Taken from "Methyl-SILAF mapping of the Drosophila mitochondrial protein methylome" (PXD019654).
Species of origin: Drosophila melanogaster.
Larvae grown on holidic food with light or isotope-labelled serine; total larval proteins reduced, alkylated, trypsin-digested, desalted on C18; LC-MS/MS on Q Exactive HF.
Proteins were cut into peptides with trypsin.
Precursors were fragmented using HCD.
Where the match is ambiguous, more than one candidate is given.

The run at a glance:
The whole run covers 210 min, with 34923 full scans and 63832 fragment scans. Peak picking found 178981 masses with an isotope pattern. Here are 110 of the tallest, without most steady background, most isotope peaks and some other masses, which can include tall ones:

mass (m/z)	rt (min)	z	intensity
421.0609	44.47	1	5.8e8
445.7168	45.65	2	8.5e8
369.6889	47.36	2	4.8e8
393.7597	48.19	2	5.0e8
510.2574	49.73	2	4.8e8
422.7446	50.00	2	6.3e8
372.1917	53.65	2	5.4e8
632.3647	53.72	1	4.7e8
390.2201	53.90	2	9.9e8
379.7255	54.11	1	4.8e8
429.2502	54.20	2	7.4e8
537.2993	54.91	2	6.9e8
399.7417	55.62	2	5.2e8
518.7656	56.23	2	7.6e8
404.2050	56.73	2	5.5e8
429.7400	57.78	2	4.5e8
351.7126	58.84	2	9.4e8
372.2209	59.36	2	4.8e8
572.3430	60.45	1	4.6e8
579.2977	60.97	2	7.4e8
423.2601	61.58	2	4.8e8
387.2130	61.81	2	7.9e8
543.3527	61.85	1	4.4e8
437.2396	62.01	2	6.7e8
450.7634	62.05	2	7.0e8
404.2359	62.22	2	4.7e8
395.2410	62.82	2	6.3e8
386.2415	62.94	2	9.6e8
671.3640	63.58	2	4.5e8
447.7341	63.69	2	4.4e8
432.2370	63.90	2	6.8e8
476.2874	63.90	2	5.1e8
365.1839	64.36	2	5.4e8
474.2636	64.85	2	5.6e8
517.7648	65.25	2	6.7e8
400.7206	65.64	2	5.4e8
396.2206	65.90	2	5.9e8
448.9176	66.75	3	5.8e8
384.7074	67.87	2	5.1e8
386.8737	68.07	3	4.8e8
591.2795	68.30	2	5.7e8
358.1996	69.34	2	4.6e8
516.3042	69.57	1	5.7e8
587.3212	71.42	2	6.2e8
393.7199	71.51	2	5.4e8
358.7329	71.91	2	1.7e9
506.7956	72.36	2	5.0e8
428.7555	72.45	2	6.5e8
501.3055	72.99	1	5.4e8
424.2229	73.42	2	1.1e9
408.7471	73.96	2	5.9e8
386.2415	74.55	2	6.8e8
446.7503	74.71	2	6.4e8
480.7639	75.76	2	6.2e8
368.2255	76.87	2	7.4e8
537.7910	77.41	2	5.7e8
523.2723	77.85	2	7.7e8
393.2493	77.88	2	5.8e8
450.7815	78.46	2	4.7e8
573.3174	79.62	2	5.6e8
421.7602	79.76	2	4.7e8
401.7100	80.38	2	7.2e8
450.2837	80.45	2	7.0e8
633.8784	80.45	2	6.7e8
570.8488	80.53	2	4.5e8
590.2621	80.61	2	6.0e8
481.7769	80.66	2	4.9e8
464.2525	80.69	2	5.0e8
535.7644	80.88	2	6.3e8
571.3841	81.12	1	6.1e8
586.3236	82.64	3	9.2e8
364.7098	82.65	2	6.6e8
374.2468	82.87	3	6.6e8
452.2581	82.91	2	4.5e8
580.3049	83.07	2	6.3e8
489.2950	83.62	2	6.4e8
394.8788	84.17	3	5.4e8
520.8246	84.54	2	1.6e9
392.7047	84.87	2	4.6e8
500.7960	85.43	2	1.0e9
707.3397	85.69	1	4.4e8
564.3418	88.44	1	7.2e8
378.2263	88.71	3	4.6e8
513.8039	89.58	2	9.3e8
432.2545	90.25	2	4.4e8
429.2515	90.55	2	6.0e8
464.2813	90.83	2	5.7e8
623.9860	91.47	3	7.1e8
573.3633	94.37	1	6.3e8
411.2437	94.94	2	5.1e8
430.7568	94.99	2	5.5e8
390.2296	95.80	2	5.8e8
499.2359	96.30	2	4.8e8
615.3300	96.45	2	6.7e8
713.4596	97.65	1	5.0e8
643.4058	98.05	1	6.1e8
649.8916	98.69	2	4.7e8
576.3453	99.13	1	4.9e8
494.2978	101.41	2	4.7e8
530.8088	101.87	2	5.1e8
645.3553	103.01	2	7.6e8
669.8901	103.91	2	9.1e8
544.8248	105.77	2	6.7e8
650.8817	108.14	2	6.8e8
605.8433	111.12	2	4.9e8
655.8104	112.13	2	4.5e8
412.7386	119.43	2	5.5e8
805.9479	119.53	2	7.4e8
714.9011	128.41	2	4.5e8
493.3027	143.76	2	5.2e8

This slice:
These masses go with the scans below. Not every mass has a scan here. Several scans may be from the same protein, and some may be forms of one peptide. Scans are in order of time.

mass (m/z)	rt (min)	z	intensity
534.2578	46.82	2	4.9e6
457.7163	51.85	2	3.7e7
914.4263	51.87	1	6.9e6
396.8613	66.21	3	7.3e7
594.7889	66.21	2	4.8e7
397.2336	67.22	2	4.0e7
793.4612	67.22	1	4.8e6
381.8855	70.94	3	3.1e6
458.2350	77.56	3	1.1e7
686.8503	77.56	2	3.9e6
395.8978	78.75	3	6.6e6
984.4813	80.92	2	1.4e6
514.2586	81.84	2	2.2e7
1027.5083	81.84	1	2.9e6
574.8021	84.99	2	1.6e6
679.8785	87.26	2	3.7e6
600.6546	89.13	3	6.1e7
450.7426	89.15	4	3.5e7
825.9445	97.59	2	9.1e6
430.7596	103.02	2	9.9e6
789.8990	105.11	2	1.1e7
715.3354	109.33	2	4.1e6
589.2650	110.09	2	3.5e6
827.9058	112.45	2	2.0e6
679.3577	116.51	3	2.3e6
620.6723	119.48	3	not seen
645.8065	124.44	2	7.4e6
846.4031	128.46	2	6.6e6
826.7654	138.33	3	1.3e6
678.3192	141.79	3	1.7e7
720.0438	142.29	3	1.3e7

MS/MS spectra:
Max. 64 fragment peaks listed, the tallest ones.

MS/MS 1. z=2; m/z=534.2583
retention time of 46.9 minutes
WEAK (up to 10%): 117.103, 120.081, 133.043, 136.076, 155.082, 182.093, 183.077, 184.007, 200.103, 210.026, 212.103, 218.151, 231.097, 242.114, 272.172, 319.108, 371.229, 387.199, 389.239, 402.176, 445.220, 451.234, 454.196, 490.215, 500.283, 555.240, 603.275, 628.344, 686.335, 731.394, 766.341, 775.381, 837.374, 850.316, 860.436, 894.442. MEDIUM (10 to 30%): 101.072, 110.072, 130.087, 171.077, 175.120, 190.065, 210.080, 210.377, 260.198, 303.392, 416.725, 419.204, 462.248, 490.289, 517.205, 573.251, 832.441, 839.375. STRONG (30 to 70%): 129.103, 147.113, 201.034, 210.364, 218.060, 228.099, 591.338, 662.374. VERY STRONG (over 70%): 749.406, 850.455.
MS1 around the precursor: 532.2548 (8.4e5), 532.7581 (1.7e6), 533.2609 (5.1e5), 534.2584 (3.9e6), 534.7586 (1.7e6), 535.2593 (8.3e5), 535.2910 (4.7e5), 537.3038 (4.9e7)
Ions assigned:
ion	m/z
y(1)	147.113
y(2)	260.198
y(3)	389.239
y(4)	490.289
y(5)	591.338
y(6)	662.374
y(7)	749.406
y(8)	850.455
b(2)	218.060
b(3)	319.108
y(1)-H2O	129.103
y(1)-NH3	130.087
y(3)-H2O	371.229
y(7)-H2O	731.394
y(8)-H2O	832.441
y(8)-H2O++	416.725
a(2)	190.065
TE internal	231.097
imm(C(cam))	133.043
Proposed peptide: GC[+57.0215]TSATTEIK
Probability correct: 99%

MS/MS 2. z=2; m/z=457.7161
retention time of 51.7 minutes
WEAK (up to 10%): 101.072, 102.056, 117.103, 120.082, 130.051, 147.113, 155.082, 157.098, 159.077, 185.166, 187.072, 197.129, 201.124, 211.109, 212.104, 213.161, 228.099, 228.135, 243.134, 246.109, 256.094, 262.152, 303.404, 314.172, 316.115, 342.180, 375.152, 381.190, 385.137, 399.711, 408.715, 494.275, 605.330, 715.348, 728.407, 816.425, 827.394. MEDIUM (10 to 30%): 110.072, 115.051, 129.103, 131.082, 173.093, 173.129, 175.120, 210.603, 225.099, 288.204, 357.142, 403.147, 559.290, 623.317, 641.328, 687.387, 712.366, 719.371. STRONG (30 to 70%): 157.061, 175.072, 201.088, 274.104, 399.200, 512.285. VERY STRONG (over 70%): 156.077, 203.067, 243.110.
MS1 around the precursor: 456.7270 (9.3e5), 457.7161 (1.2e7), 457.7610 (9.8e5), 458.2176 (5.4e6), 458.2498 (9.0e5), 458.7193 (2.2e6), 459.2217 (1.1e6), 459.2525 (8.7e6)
Ions assigned:
ion	m/z
y(1)	156.077
y(2)	243.110
y(3)	342.180
y(4)	399.200
y(5)	512.285
y(6)	641.328
y(7)	712.366
y(8)	827.394
b(2)	203.067
b(3)	274.104
b(4)	403.147
y(2)-H2O	225.099
y(4)-H2O	381.190
y(5)-H2O	494.275
y(6)-H2O	623.317
b(3)-H2O	256.094
b(4)-H2O	385.137
a(2)	175.072
a(3)	246.109
a(4)	375.152
GV-CO internal	129.103
GV internal	157.098
DA-CO internal	159.077
AE-CO internal	173.093
DA internal	187.072
AE internal	201.088
EL internal	243.134
AEL internal	314.172
DAE internal	316.115
imm(E)	102.056
imm(H)	110.072
Proposed peptide: SDAELGVSH
Probability correct: 99%

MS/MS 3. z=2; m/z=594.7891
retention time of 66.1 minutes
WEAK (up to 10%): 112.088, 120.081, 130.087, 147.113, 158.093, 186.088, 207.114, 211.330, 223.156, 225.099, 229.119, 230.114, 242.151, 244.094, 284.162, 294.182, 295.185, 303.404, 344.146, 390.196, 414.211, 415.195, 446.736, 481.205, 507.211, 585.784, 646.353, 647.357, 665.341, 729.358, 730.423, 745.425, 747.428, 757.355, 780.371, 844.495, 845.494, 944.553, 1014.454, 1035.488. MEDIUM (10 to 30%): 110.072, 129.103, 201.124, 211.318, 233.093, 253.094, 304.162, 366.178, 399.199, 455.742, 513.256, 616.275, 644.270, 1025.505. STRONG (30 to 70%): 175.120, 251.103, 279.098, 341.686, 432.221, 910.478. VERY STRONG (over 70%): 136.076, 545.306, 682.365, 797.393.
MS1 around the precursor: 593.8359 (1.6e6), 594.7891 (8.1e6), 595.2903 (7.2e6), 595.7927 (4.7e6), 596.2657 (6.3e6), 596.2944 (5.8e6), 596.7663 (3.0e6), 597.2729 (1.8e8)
Ions assigned:
ion	m/z
y(1)	175.120
y(2)	304.162
y(3)	432.221
y(4)	545.306
y(5)	682.365
y(5)++	341.686
y(6)	797.393
y(6)++	399.199
y(7)	910.478
y(7)++	455.742
y(8)	1025.505
y(8)++	513.256
b(2)	279.098
b(4)	507.211
b(5)	644.270
b(6)	757.355
b(8)	1014.454
y(1)-NH3	158.093
y(3)-H2O	414.211
y(3)-NH3	415.195
y(5)-NH3	665.341
y(6)-NH3	780.371
y(6)-H2O++	390.196
y(7)-H2O++	446.736
a(2)	251.103
a(5)	616.275
a(6)	729.358
prec-H2O++	585.784
DI-CO internal	201.124
DH-CO internal	225.099
DI internal	229.119
IQ internal	242.151
DH internal	253.094
DID internal	344.146
IDH internal	366.178
DIDH internal	481.205
imm(H)	110.072
imm(R-NH3)	112.088
imm(Y)	136.076
Proposed peptide: YDIDHIQER
Probability correct: 99%

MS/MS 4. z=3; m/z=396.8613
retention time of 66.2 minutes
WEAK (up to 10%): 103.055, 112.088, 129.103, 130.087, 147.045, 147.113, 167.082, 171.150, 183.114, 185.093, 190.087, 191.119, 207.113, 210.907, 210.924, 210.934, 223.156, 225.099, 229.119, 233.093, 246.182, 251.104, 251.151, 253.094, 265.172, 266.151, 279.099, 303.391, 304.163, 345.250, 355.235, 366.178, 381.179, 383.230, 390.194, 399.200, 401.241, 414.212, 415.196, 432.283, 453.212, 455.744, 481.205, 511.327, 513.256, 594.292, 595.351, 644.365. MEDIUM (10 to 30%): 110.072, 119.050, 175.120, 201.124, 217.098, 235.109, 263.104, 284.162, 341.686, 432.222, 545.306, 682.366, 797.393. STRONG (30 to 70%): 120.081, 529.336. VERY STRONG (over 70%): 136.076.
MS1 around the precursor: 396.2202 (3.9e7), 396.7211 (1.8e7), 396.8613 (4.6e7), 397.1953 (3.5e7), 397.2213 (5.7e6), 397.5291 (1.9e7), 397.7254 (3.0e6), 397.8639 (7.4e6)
Same neutral mass as scan 3, in a different charge state and at about the same time. The peaks in common include that scan's y(3), y(4), y(5), y(5)++, y(6), y(6)++, y(7)++ and y(8)++.
Ions assigned:
ion	m/z
y(1)	175.120
y(2)	304.163
y(3)	432.222
y(4)	545.306
y(5)	682.366
y(5)++	341.686
y(6)	797.393
y(6)++	399.200
y(7)++	455.744
y(8)++	513.256
b(2)	279.099
y(3)-H2O	414.212
y(3)-NH3	415.196
y(6)-H2O++	390.194
a(2)	251.104
DI-CO internal	201.124
HI-CO internal	223.156
DH-CO internal	225.099
DI internal	229.119
HI internal	251.151
DH internal	253.094
IDH internal	366.178
DIDH internal	481.205
imm(H)	110.072
imm(R-NH3)	112.088
imm(Y)	136.076
Proposed peptide: YDIDHIQER
Probability correct: 99%

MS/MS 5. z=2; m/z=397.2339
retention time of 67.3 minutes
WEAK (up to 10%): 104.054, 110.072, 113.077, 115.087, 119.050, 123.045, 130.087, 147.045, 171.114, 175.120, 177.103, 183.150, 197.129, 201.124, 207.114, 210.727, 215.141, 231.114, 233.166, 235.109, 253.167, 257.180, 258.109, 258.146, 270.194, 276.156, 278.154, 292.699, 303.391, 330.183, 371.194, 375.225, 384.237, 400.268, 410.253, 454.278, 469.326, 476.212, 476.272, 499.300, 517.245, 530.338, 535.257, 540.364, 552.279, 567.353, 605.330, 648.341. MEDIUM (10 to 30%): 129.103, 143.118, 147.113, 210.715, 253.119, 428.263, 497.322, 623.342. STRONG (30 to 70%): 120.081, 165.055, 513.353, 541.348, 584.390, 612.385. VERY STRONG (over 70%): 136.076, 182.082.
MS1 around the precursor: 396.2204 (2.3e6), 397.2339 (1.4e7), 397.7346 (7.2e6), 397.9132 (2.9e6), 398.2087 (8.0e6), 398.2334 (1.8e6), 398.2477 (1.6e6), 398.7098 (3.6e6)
Ions assigned:
ion	m/z
y(1)	182.082
y(2)	253.119
b(2)	270.194
b(4)	428.263
b(5)	541.348
b(6)	612.385
y(2)-H2O	235.109
b(2)-NH3	253.167
b(4)-H2O	410.253
a(4)	400.268
a(5)	513.353
a(6)	584.390
imm(Y)	136.076
Proposed peptide: LRGTIAY
Probability correct: 90%

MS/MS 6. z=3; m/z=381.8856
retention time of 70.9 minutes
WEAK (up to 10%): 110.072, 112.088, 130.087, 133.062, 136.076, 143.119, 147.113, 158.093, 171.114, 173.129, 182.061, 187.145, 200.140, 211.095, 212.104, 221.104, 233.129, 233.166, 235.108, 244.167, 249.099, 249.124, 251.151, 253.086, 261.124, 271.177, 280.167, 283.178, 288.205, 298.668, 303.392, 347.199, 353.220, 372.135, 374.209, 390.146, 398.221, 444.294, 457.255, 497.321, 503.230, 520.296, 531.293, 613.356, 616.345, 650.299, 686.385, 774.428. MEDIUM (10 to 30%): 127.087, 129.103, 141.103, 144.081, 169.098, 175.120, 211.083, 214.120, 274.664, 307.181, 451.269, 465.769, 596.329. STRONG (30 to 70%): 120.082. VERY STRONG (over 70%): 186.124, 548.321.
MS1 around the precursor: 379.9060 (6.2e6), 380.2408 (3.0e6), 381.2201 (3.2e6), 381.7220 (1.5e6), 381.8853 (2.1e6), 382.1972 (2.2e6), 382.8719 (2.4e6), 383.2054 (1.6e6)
Ions assigned: none
Proposed peptide: not identified

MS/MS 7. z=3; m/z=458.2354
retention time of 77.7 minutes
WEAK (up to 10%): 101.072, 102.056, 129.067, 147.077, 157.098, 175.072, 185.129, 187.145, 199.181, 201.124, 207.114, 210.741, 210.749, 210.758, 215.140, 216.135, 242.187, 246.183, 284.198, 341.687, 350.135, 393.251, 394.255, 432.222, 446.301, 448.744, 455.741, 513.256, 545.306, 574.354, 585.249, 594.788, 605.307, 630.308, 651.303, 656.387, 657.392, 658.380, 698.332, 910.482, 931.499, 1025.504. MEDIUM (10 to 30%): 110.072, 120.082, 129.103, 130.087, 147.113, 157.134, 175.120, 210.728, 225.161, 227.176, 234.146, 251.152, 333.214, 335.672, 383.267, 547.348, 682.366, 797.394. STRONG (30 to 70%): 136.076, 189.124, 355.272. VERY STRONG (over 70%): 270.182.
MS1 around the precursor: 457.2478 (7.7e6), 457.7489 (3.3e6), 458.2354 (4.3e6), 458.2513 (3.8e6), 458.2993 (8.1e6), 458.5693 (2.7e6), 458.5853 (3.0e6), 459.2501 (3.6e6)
Against scan 3, the neutral mass is about 184.12 Da heavier. Recurring here: that scan's y(4), y(5), y(5)++, y(6), y(7), y(7)++, y(8) and y(8)++.
Ions assigned:
ion	m/z
y(1)	175.120
y(3)	432.222
y(4)	545.306
y(5)	682.366
y(5)++	341.687
y(6)	797.394
y(7)	910.482
y(7)++	455.741
y(8)	1025.504
y(8)++	513.256
y(9)++	594.788
y(10)++	630.308
b(2)	185.129
a(2)	157.134
AYD internal	350.135
imm(Q)	101.072
imm(E)	102.056
imm(H)	110.072
imm(Y)	136.076
Proposed peptide: IAYDIDHIQER
Probability correct: 99%

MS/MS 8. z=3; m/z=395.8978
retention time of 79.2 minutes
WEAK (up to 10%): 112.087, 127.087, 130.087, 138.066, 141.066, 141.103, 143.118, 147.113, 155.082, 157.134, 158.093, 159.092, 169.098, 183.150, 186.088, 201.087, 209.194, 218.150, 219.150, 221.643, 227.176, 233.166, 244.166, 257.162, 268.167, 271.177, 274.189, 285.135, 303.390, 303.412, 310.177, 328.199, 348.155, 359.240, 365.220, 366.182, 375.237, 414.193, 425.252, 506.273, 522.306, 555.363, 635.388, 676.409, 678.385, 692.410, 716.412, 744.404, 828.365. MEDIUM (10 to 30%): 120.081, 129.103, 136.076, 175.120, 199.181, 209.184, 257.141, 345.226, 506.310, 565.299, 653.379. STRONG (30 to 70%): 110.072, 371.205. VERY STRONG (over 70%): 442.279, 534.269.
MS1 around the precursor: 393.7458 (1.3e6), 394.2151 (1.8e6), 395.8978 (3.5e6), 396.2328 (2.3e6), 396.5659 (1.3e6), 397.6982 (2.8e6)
Ions assigned:
ion	m/z
y(1)	175.120
y(3)	345.226
y(4)	442.279
y(4)++	221.643
y(5)	555.363
b(5)	744.404
y(1)-NH3	158.093
y(2)-NH3	271.177
y(3)-NH3	328.199
y(4)-NH3	425.252
LPG internal	268.167
imm(R-NH3)	112.087
imm(W)	159.092
Proposed peptide: C[+57.0215]WRKLPGLR
Probability correct: 65%

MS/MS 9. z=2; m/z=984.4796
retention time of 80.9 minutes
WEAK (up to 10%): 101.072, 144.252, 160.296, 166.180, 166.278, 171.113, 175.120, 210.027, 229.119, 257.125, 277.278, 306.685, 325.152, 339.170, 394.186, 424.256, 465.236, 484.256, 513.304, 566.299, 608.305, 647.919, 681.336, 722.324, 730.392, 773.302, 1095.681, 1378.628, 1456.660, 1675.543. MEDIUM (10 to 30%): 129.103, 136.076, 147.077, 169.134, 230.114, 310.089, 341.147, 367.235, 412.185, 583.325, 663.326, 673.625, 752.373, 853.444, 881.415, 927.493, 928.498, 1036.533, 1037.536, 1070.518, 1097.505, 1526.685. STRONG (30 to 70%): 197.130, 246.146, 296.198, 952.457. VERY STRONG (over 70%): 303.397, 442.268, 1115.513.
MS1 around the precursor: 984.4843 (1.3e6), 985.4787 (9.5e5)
Ions assigned: none
Proposed peptide: unassigned

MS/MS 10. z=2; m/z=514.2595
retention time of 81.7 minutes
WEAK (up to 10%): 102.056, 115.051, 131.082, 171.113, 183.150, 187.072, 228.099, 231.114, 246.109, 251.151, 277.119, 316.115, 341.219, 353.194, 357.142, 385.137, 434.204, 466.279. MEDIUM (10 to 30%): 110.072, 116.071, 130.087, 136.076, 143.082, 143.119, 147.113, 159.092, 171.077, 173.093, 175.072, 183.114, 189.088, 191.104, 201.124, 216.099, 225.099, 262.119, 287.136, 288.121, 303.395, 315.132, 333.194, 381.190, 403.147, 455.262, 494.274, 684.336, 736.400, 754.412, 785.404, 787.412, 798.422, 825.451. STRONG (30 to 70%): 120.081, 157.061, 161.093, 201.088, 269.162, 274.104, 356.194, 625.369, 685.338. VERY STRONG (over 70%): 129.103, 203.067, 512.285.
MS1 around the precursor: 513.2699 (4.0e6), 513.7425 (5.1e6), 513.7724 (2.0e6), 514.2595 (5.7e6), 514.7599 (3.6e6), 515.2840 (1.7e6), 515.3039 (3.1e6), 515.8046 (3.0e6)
Against scan 2, this peptide measures about 113.09 Da heavier. Shared peaks include scan 2's b(2), b(3) and b(4). Shifted by that mass: scan 2's y(1) to 269.162 (y(2) here), y(2) to 356.194 (y(3) here), y(3) to 455.262 (y(4) here), y(4) to 512.285 (y(5) here), y(5) to 625.369 (y(6) here).
Ions assigned:
ion	m/z
y(2)	269.162
y(3)	356.194
y(4)	455.262
y(5)	512.285
y(6)	625.369
y(7)	754.412
y(8)	825.451
b(2)	203.067
b(3)	274.104
b(4)	403.147
y(2)-H2O	251.151
y(5)-H2O	494.274
y(7)-H2O	736.400
b(4)-H2O	385.137
a(2)	175.072
a(3)	246.109
DAE internal	316.115
GVSH internal	381.190
imm(E)	102.056
imm(H)	110.072
Proposed peptide: SDAELGVSHL
Probability correct: 99%

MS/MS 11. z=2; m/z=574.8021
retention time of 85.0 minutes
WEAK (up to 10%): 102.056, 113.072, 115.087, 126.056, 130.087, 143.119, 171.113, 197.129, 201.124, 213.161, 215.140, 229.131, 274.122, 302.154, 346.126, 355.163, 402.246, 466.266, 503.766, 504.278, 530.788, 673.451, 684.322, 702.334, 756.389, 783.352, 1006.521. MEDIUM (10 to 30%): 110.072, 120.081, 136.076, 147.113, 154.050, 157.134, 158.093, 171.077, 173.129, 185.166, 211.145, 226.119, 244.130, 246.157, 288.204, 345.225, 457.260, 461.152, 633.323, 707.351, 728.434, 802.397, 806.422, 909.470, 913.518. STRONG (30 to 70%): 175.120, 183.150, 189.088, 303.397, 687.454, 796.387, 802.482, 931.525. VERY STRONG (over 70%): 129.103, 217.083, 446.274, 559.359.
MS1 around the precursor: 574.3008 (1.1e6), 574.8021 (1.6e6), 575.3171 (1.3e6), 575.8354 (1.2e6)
Ions assigned:
ion	m/z
y(1)	175.120
y(4)	504.278
y(5)	633.323
y(6)	796.387
y(7)	909.470
y(8)	1006.521
y(8)++	503.766
y(1)-NH3	158.093
a(2)	115.087
imm(E)	102.056
imm(Y)	136.076
Proposed peptide: AAPIYELSER
Probability correct: 99%

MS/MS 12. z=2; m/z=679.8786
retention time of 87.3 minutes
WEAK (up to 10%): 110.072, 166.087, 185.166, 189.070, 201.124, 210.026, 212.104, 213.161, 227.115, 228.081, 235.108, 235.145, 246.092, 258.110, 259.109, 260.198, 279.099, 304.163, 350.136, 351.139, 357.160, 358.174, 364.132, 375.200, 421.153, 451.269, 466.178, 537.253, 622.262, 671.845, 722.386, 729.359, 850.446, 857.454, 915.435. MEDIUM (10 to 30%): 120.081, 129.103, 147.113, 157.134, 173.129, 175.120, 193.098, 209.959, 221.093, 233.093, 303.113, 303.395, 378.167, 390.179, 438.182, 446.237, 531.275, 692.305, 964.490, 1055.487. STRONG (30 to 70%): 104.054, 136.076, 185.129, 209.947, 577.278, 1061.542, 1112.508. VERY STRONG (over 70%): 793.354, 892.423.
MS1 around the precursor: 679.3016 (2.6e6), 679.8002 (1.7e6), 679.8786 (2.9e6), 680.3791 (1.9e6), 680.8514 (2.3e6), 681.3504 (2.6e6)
Ions assigned:
ion	m/z
y(1)	147.113
y(2)	260.198
y(6)	722.386
y(7)	850.446
y(8)	964.490
y(9)	1061.542
y(9)++	531.275
b(2)	185.129
y(1)-H2O	129.103
a(2)	157.134
imm(Y)	136.076
Proposed peptide: ALLPNQNNAYLK
Probability correct: 99%

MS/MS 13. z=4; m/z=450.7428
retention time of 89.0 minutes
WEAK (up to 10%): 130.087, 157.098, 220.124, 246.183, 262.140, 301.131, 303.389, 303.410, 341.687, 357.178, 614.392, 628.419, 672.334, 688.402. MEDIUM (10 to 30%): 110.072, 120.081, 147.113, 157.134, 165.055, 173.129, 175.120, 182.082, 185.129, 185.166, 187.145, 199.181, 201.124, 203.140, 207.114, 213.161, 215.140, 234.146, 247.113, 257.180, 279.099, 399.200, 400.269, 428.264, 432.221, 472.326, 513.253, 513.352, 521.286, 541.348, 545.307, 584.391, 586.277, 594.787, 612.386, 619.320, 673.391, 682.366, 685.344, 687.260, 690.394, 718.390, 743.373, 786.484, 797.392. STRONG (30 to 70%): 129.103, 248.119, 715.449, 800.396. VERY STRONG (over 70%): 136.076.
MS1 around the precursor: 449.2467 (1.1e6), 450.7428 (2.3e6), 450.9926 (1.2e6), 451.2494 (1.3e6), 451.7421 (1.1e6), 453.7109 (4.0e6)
Relative to scan 7, the neutral mass is about 427.26 Da heavier. The peaks in common include that scan's y(1), y(3), y(4), y(5), y(5)++, y(6), y(8)++ and y(9)++. Moved by the same mass: that scan's b(2) to 612.386 (b(6) here).
Ions assigned:
ion	m/z
y(1)	175.120
y(3)	432.221
y(4)	545.307
y(5)	682.366
y(5)++	341.687
y(6)	797.392
y(6)++	399.200
y(8)++	513.253
y(9)++	594.787
b(4)	428.264
b(5)	541.348
b(6)	612.386
y(9)-NH3++	586.277
b(11)-H2O++	619.320
a(4)	400.269
a(5)	513.352
a(6)	584.391
imm(H)	110.072
imm(Y)	136.076
Proposed peptide: LRGTIAYDIDHIQER
Probability correct: 99%

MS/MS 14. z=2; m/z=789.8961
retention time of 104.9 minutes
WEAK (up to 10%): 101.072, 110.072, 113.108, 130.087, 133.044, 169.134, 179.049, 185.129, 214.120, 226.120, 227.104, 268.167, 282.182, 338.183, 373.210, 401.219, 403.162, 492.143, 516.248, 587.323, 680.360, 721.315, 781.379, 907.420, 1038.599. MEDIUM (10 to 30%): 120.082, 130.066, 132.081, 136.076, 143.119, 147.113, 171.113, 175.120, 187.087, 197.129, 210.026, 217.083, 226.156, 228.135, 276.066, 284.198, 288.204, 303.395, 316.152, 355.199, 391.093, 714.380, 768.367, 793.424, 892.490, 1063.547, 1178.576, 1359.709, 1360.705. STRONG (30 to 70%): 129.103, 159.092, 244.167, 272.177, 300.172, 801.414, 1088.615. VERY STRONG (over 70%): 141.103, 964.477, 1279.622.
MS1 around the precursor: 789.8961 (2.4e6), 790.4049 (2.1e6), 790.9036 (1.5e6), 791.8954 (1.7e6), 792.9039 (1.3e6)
Ions assigned:
ion	m/z
y(1)	147.113
y(2)	244.167
y(3)	373.210
y(6)	714.380
y(7)	801.414
y(8)	964.477
y(9)	1063.547
y(10)	1178.576
y(11)	1279.622
b(2)	300.172
b(3)	401.219
b(4)	516.248
y(1)-H2O	129.103
y(1)-NH3	130.087
y(2)-H2O	226.156
y(3)-H2O	355.199
a(2)	272.177
prec-NH3++	781.379
TD internal	217.083
EP internal	227.104
NL internal	228.135
TDV internal	316.152
WTD internal	403.162
imm(Y)	136.076
imm(W)	159.092
Proposed peptide: LWTDVYSNNLEPK
Probability correct: 99%

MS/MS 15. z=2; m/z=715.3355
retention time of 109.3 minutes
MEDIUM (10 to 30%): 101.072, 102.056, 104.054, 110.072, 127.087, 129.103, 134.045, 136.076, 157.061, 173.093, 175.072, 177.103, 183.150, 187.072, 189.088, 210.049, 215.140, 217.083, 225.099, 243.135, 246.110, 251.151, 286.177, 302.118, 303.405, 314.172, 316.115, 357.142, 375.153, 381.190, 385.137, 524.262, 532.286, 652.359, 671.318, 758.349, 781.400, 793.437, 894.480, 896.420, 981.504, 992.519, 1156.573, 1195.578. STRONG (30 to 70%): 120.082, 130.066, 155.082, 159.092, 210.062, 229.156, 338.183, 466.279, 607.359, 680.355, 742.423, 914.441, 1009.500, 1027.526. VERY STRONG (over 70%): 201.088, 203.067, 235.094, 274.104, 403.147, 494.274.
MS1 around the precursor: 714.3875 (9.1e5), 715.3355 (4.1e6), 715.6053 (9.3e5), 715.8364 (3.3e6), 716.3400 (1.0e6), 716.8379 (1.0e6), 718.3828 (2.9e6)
Compared with scan 10, the neutral mass is about 402.15 Da heavier. Recurring here: scan 10's b(2), b(3) and b(4). Moved by the same mass: scan 10's y(2) to 671.318 (y(5) here), y(3) to 758.349 (y(6) here), y(5) to 914.441 (y(8) here), y(6) to 1027.526 (y(9) here), y(7) to 1156.573 (y(10) here).
Ions assigned:
ion	m/z
y(1)	134.045
y(2)	235.094
y(5)	671.318
y(6)	758.349
y(8)	914.441
y(9)	1027.526
y(10)	1156.573
b(2)	203.067
b(3)	274.104
b(4)	403.147
b(9)	896.420
b(10)	1009.500
b(11)	1195.578
y(2)-H2O	217.083
b(4)-H2O	385.137
a(2)	175.072
a(3)	246.110
a(4)	375.153
a(10)	981.504
AEL internal	314.172
DAE internal	316.115
SHL internal	338.183
GVSH internal	381.190
SHLW internal	524.262
imm(E)	102.056
imm(H)	110.072
imm(W)	159.092
Proposed peptide: SDAELGVSHLWTD
Probability correct: 99%

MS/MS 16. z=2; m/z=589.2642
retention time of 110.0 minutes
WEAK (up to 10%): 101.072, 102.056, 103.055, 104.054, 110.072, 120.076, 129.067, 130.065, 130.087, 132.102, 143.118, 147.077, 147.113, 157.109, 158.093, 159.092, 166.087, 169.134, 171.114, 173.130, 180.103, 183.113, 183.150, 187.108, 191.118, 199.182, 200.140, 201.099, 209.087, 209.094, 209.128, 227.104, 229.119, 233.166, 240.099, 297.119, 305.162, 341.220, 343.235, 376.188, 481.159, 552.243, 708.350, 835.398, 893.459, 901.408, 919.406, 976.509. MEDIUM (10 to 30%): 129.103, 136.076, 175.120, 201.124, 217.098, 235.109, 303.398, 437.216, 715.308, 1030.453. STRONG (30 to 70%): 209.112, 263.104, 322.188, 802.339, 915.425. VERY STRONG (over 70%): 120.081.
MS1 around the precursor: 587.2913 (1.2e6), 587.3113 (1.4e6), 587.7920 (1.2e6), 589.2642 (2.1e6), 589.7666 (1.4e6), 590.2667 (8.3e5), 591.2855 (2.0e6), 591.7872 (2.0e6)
Ions assigned:
ion	m/z
y(1)	175.120
y(2)	322.188
y(3)	437.216
y(4)	552.243
y(5)	715.308
y(6)	802.339
y(7)	915.425
y(8)	1030.453
b(2)	263.104
b(3)	376.188
y(1)-H2O	157.109
y(1)-NH3	158.093
y(2)-NH3	305.162
a(2)	235.109
LS-CO internal	173.130
LS-H2O internal	183.113
LS internal	201.124
DL internal	229.119
SYDD internal	481.159
imm(F)	120.081
imm(Y)	136.076
Proposed peptide: FDLSYDDFR
Probability correct: 99%

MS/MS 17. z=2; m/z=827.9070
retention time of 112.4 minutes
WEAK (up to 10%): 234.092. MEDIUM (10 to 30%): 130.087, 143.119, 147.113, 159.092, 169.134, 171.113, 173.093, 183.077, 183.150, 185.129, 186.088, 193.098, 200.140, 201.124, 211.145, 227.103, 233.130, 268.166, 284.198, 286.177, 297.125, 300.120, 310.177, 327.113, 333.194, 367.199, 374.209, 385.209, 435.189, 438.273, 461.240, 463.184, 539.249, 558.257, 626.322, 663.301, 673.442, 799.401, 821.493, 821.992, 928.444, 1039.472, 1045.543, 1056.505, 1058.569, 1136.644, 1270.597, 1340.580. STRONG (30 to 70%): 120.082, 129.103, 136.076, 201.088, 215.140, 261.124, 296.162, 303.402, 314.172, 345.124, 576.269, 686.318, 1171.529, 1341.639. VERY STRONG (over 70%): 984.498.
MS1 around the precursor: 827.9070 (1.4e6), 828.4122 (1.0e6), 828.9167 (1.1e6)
Ions assigned:
ion	m/z
y(1)	147.113
y(2)	310.177
y(4)	539.249
y(5)	686.318
y(6)	799.401
y(7)	928.444
y(8)	1056.505
y(9)	1171.529
y(10)	1270.597
y(11)	1341.639
b(2)	201.088
b(3)	314.172
b(4)	385.209
y(1)-H2O	129.103
y(1)-NH3	130.087
y(8)-NH3	1039.472
b(2)-H2O	183.077
b(3)-H2O	296.162
b(4)-H2O	367.199
a(2)	173.093
a(3)	286.177
IAV internal	284.198
imm(F)	120.082
imm(Y)	136.076
Proposed peptide: EAIAVDQELFNDYK
Probability correct: 99%

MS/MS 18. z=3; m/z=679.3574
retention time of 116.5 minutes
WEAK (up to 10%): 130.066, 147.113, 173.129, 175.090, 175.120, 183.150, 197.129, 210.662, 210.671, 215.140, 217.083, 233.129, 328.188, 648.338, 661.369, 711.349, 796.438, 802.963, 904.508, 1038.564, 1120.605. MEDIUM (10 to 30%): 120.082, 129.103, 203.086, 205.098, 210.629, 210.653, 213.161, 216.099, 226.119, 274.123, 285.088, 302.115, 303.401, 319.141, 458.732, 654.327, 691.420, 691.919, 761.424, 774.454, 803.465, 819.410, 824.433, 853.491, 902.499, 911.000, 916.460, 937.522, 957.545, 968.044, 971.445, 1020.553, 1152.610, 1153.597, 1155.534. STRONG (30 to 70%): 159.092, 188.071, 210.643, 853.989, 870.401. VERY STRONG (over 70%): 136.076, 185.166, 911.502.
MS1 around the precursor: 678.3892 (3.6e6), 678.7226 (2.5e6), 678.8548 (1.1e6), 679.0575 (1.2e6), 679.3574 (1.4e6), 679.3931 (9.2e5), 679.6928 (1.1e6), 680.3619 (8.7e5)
Ions assigned:
ion	m/z
y(1)	147.113
y(7)	819.410
y(8)	916.460
y(8)++	458.732
b(5)	648.338
b(6)	761.424
b(8)	957.545
b(9)	1120.605
y(1)-H2O	129.103
imm(Y)	136.076
Proposed peptide: KYELNLPVYPGNELC[+57.0215]VK
Probability correct: 90%

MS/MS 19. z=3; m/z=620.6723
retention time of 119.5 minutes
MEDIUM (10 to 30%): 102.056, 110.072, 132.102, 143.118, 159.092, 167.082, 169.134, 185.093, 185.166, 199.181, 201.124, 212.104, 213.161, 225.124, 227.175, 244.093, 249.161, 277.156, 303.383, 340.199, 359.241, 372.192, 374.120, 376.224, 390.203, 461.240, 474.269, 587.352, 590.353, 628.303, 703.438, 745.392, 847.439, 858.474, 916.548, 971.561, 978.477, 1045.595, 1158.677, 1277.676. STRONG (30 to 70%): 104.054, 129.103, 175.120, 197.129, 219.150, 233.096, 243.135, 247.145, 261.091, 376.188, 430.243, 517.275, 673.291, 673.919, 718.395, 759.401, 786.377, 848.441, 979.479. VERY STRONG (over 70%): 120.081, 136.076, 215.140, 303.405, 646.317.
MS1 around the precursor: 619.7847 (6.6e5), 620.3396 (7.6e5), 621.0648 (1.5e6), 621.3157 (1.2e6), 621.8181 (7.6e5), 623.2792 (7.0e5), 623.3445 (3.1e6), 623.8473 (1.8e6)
Ions assigned:
ion	m/z
y(1)	175.120
y(4)	430.243
y(5)	517.275
y(6)	646.317
y(7)	759.401
y(11)	1277.676
b(2)	243.135
b(6)	745.392
b(7)	858.474
y(6)-H2O	628.303
b(2)-H2O	225.124
a(1)	102.056
a(2)	215.140
PNK internal	340.199
imm(Y)	136.076
Proposed peptide: ELPNKYLELLESPTGR as its M+1 isotope
Probability correct: 99%

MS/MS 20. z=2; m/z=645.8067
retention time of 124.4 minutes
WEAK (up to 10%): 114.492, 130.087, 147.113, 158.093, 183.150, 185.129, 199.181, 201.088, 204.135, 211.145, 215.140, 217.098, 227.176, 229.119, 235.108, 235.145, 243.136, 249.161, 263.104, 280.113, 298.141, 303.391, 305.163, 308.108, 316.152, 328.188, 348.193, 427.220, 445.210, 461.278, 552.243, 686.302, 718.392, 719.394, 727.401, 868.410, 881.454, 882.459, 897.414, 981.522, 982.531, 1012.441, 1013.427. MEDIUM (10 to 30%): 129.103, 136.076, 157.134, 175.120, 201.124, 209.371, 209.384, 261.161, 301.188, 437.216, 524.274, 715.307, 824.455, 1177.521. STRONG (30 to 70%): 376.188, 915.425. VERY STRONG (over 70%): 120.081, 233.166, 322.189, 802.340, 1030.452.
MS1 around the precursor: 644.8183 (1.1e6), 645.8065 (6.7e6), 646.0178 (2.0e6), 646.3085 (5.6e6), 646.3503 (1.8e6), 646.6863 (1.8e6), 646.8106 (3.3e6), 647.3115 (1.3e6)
Compared with scan 16, this peptide measures about 113.09 Da heavier. Recurring here: that scan's y(1), y(2), y(3), y(4), y(5), y(6), y(7) and y(8). Shifted by that mass: that scan's b(2) to 376.188 (b(3) here).
Ions assigned:
ion	m/z
y(1)	175.120
y(2)	322.189
y(3)	437.216
y(4)	552.243
y(5)	715.307
y(6)	802.340
y(7)	915.425
y(8)	1030.452
y(9)	1177.521
b(2)	261.161
b(3)	376.188
y(1)-NH3	158.093
y(2)-NH3	305.163
y(7)-H2O	897.414
y(8)-H2O	1012.441
y(8)-NH3	1013.427
a(2)	233.166
a(3)	348.193
LS internal	201.124
DL internal	229.119
FD-CO internal	235.108
FD internal	263.104
DLS-H2O internal	298.141
DLS internal	316.152
imm(F)	120.081
imm(Y)	136.076
Proposed peptide: LFDLSYDDFR
Probability correct: 99%

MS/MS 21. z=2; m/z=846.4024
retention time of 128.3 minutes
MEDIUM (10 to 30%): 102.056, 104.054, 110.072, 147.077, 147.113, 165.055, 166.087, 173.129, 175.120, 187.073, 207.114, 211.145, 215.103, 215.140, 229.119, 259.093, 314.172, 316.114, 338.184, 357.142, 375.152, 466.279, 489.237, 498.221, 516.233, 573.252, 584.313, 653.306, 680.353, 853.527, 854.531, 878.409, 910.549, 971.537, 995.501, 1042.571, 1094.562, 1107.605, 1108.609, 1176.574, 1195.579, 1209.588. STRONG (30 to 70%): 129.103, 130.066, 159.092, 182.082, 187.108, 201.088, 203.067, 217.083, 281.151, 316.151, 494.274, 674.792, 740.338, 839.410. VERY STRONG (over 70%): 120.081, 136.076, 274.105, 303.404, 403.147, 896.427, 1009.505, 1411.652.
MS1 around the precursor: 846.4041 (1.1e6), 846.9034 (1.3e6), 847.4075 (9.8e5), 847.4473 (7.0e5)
Compared with scan 15, the neutral mass is about 262.13 Da heavier. Shared peaks include scan 15's b(2), b(3), b(4), b(10) and b(11). Moved by the same mass: that scan's y(8) to 1176.574 (y(10) here).
Ions assigned:
ion	m/z
y(1)	182.082
y(2)	281.151
y(10)	1176.574
b(2)	203.067
b(3)	274.105
b(4)	403.147
b(5)	516.233
b(6)	573.252
b(10)	1009.505
b(11)	1195.579
b(13)	1411.652
b(5)-H2O	498.221
b(9)-H2O	878.409
a(4)	375.152
AEL internal	314.172
DAE internal	316.114
TDV internal	316.151
SHL internal	338.184
imm(E)	102.056
imm(H)	110.072
imm(Y)	136.076
imm(W)	159.092
Proposed peptide: SDAELGVSHLWTDVY
Probability correct: 99%

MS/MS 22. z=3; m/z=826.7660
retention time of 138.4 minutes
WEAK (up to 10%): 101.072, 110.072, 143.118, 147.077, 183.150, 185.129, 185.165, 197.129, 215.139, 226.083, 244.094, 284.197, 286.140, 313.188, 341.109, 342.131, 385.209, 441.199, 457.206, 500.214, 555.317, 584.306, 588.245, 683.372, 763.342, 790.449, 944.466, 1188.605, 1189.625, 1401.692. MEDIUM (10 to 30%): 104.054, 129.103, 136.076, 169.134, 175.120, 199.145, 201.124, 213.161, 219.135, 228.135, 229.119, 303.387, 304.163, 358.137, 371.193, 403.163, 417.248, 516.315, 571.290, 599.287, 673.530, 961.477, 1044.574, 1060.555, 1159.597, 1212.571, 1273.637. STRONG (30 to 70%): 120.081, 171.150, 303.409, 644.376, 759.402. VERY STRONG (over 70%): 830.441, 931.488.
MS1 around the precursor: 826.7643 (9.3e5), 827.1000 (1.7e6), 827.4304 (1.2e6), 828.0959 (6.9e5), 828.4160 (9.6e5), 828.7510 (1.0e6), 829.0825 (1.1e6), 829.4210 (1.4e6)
Ions assigned: none
Proposed peptide: unassigned

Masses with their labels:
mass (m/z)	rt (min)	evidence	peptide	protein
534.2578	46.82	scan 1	GC[+57.0215]TSATTEIK	GH09876p (Q9VJ22)
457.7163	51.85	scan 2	SDAELGVSH	Pdha1
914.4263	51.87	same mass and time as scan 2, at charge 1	SDAELGVSH	Pdha1
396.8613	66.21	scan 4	YDIDHIQER	Pdha1
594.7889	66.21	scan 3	YDIDHIQER	Pdha1
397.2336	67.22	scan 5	LRGTIAY	Pdha1
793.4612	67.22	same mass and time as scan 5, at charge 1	LRGTIAY	Pdha1
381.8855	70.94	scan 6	unknown	-
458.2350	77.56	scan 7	IAYDIDHIQER	Pdha1
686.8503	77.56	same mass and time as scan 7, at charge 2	IAYDIDHIQER	Pdha1
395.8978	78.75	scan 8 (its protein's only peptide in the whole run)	C[+57.0215]WRKLPGLR (uncertain)	receptor protein-tyrosine kinase (Q9VJ04), if the peptide is right (rests on one peptide)
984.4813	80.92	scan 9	unknown	-
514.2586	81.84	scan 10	SDAELGVSHL	Pdha1
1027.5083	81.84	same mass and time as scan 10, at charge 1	SDAELGVSHL	Pdha1
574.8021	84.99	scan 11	AAPIYELSER	Idgf6
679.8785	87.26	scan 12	ALLPNQNNAYLK	Idgf6
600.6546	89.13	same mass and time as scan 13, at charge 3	LRGTIAYDIDHIQER	Pdha1
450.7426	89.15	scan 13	LRGTIAYDIDHIQER	Pdha1
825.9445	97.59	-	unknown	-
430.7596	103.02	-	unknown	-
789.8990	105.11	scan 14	LWTDVYSNNLEPK	Pdha1
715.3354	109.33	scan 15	SDAELGVSHLWTD	Pdha1
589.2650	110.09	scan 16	FDLSYDDFR	Idgf6 (or a close relative)
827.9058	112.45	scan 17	EAIAVDQELFNDYK	Naxe
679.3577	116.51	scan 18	KYELNLPVYPGNELC[+57.0215]VK	Naxe
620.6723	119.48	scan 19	ELPNKYLELLESPTGR as its M+1 isotope	Idgf6
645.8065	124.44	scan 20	LFDLSYDDFR	Idgf6 (or a close relative)
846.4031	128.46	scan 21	SDAELGVSHLWTDVY	Pdha1
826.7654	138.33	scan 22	unknown	-
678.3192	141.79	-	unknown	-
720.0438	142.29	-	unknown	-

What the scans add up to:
- Scans 2, 3, 4, 5, 7, 10, 13, 14, 15 and 21: 9 peptides of Pyruvate dehydrogenase E1 component subunit alpha (Pdha1, Q7KVX1). These scans cover residues 402-438 of its 443 residues.
- Scans 11, 12, 16, 19 and 20: 5 peptides of Imaginal disk growth factor 6 (Idgf6, Q23997). These scans cover residues 126-141, 270-279, 353-364 and 423-432 of its 452 residues. 2 of the peptides could also come from a close relative.
- Scans 17 and 18: 2 peptides of NAD(P)H-hydrate epimerase (Naxe, Q9W2Y3). These scans cover residues 10-23 and 213-229 of its 230 residues.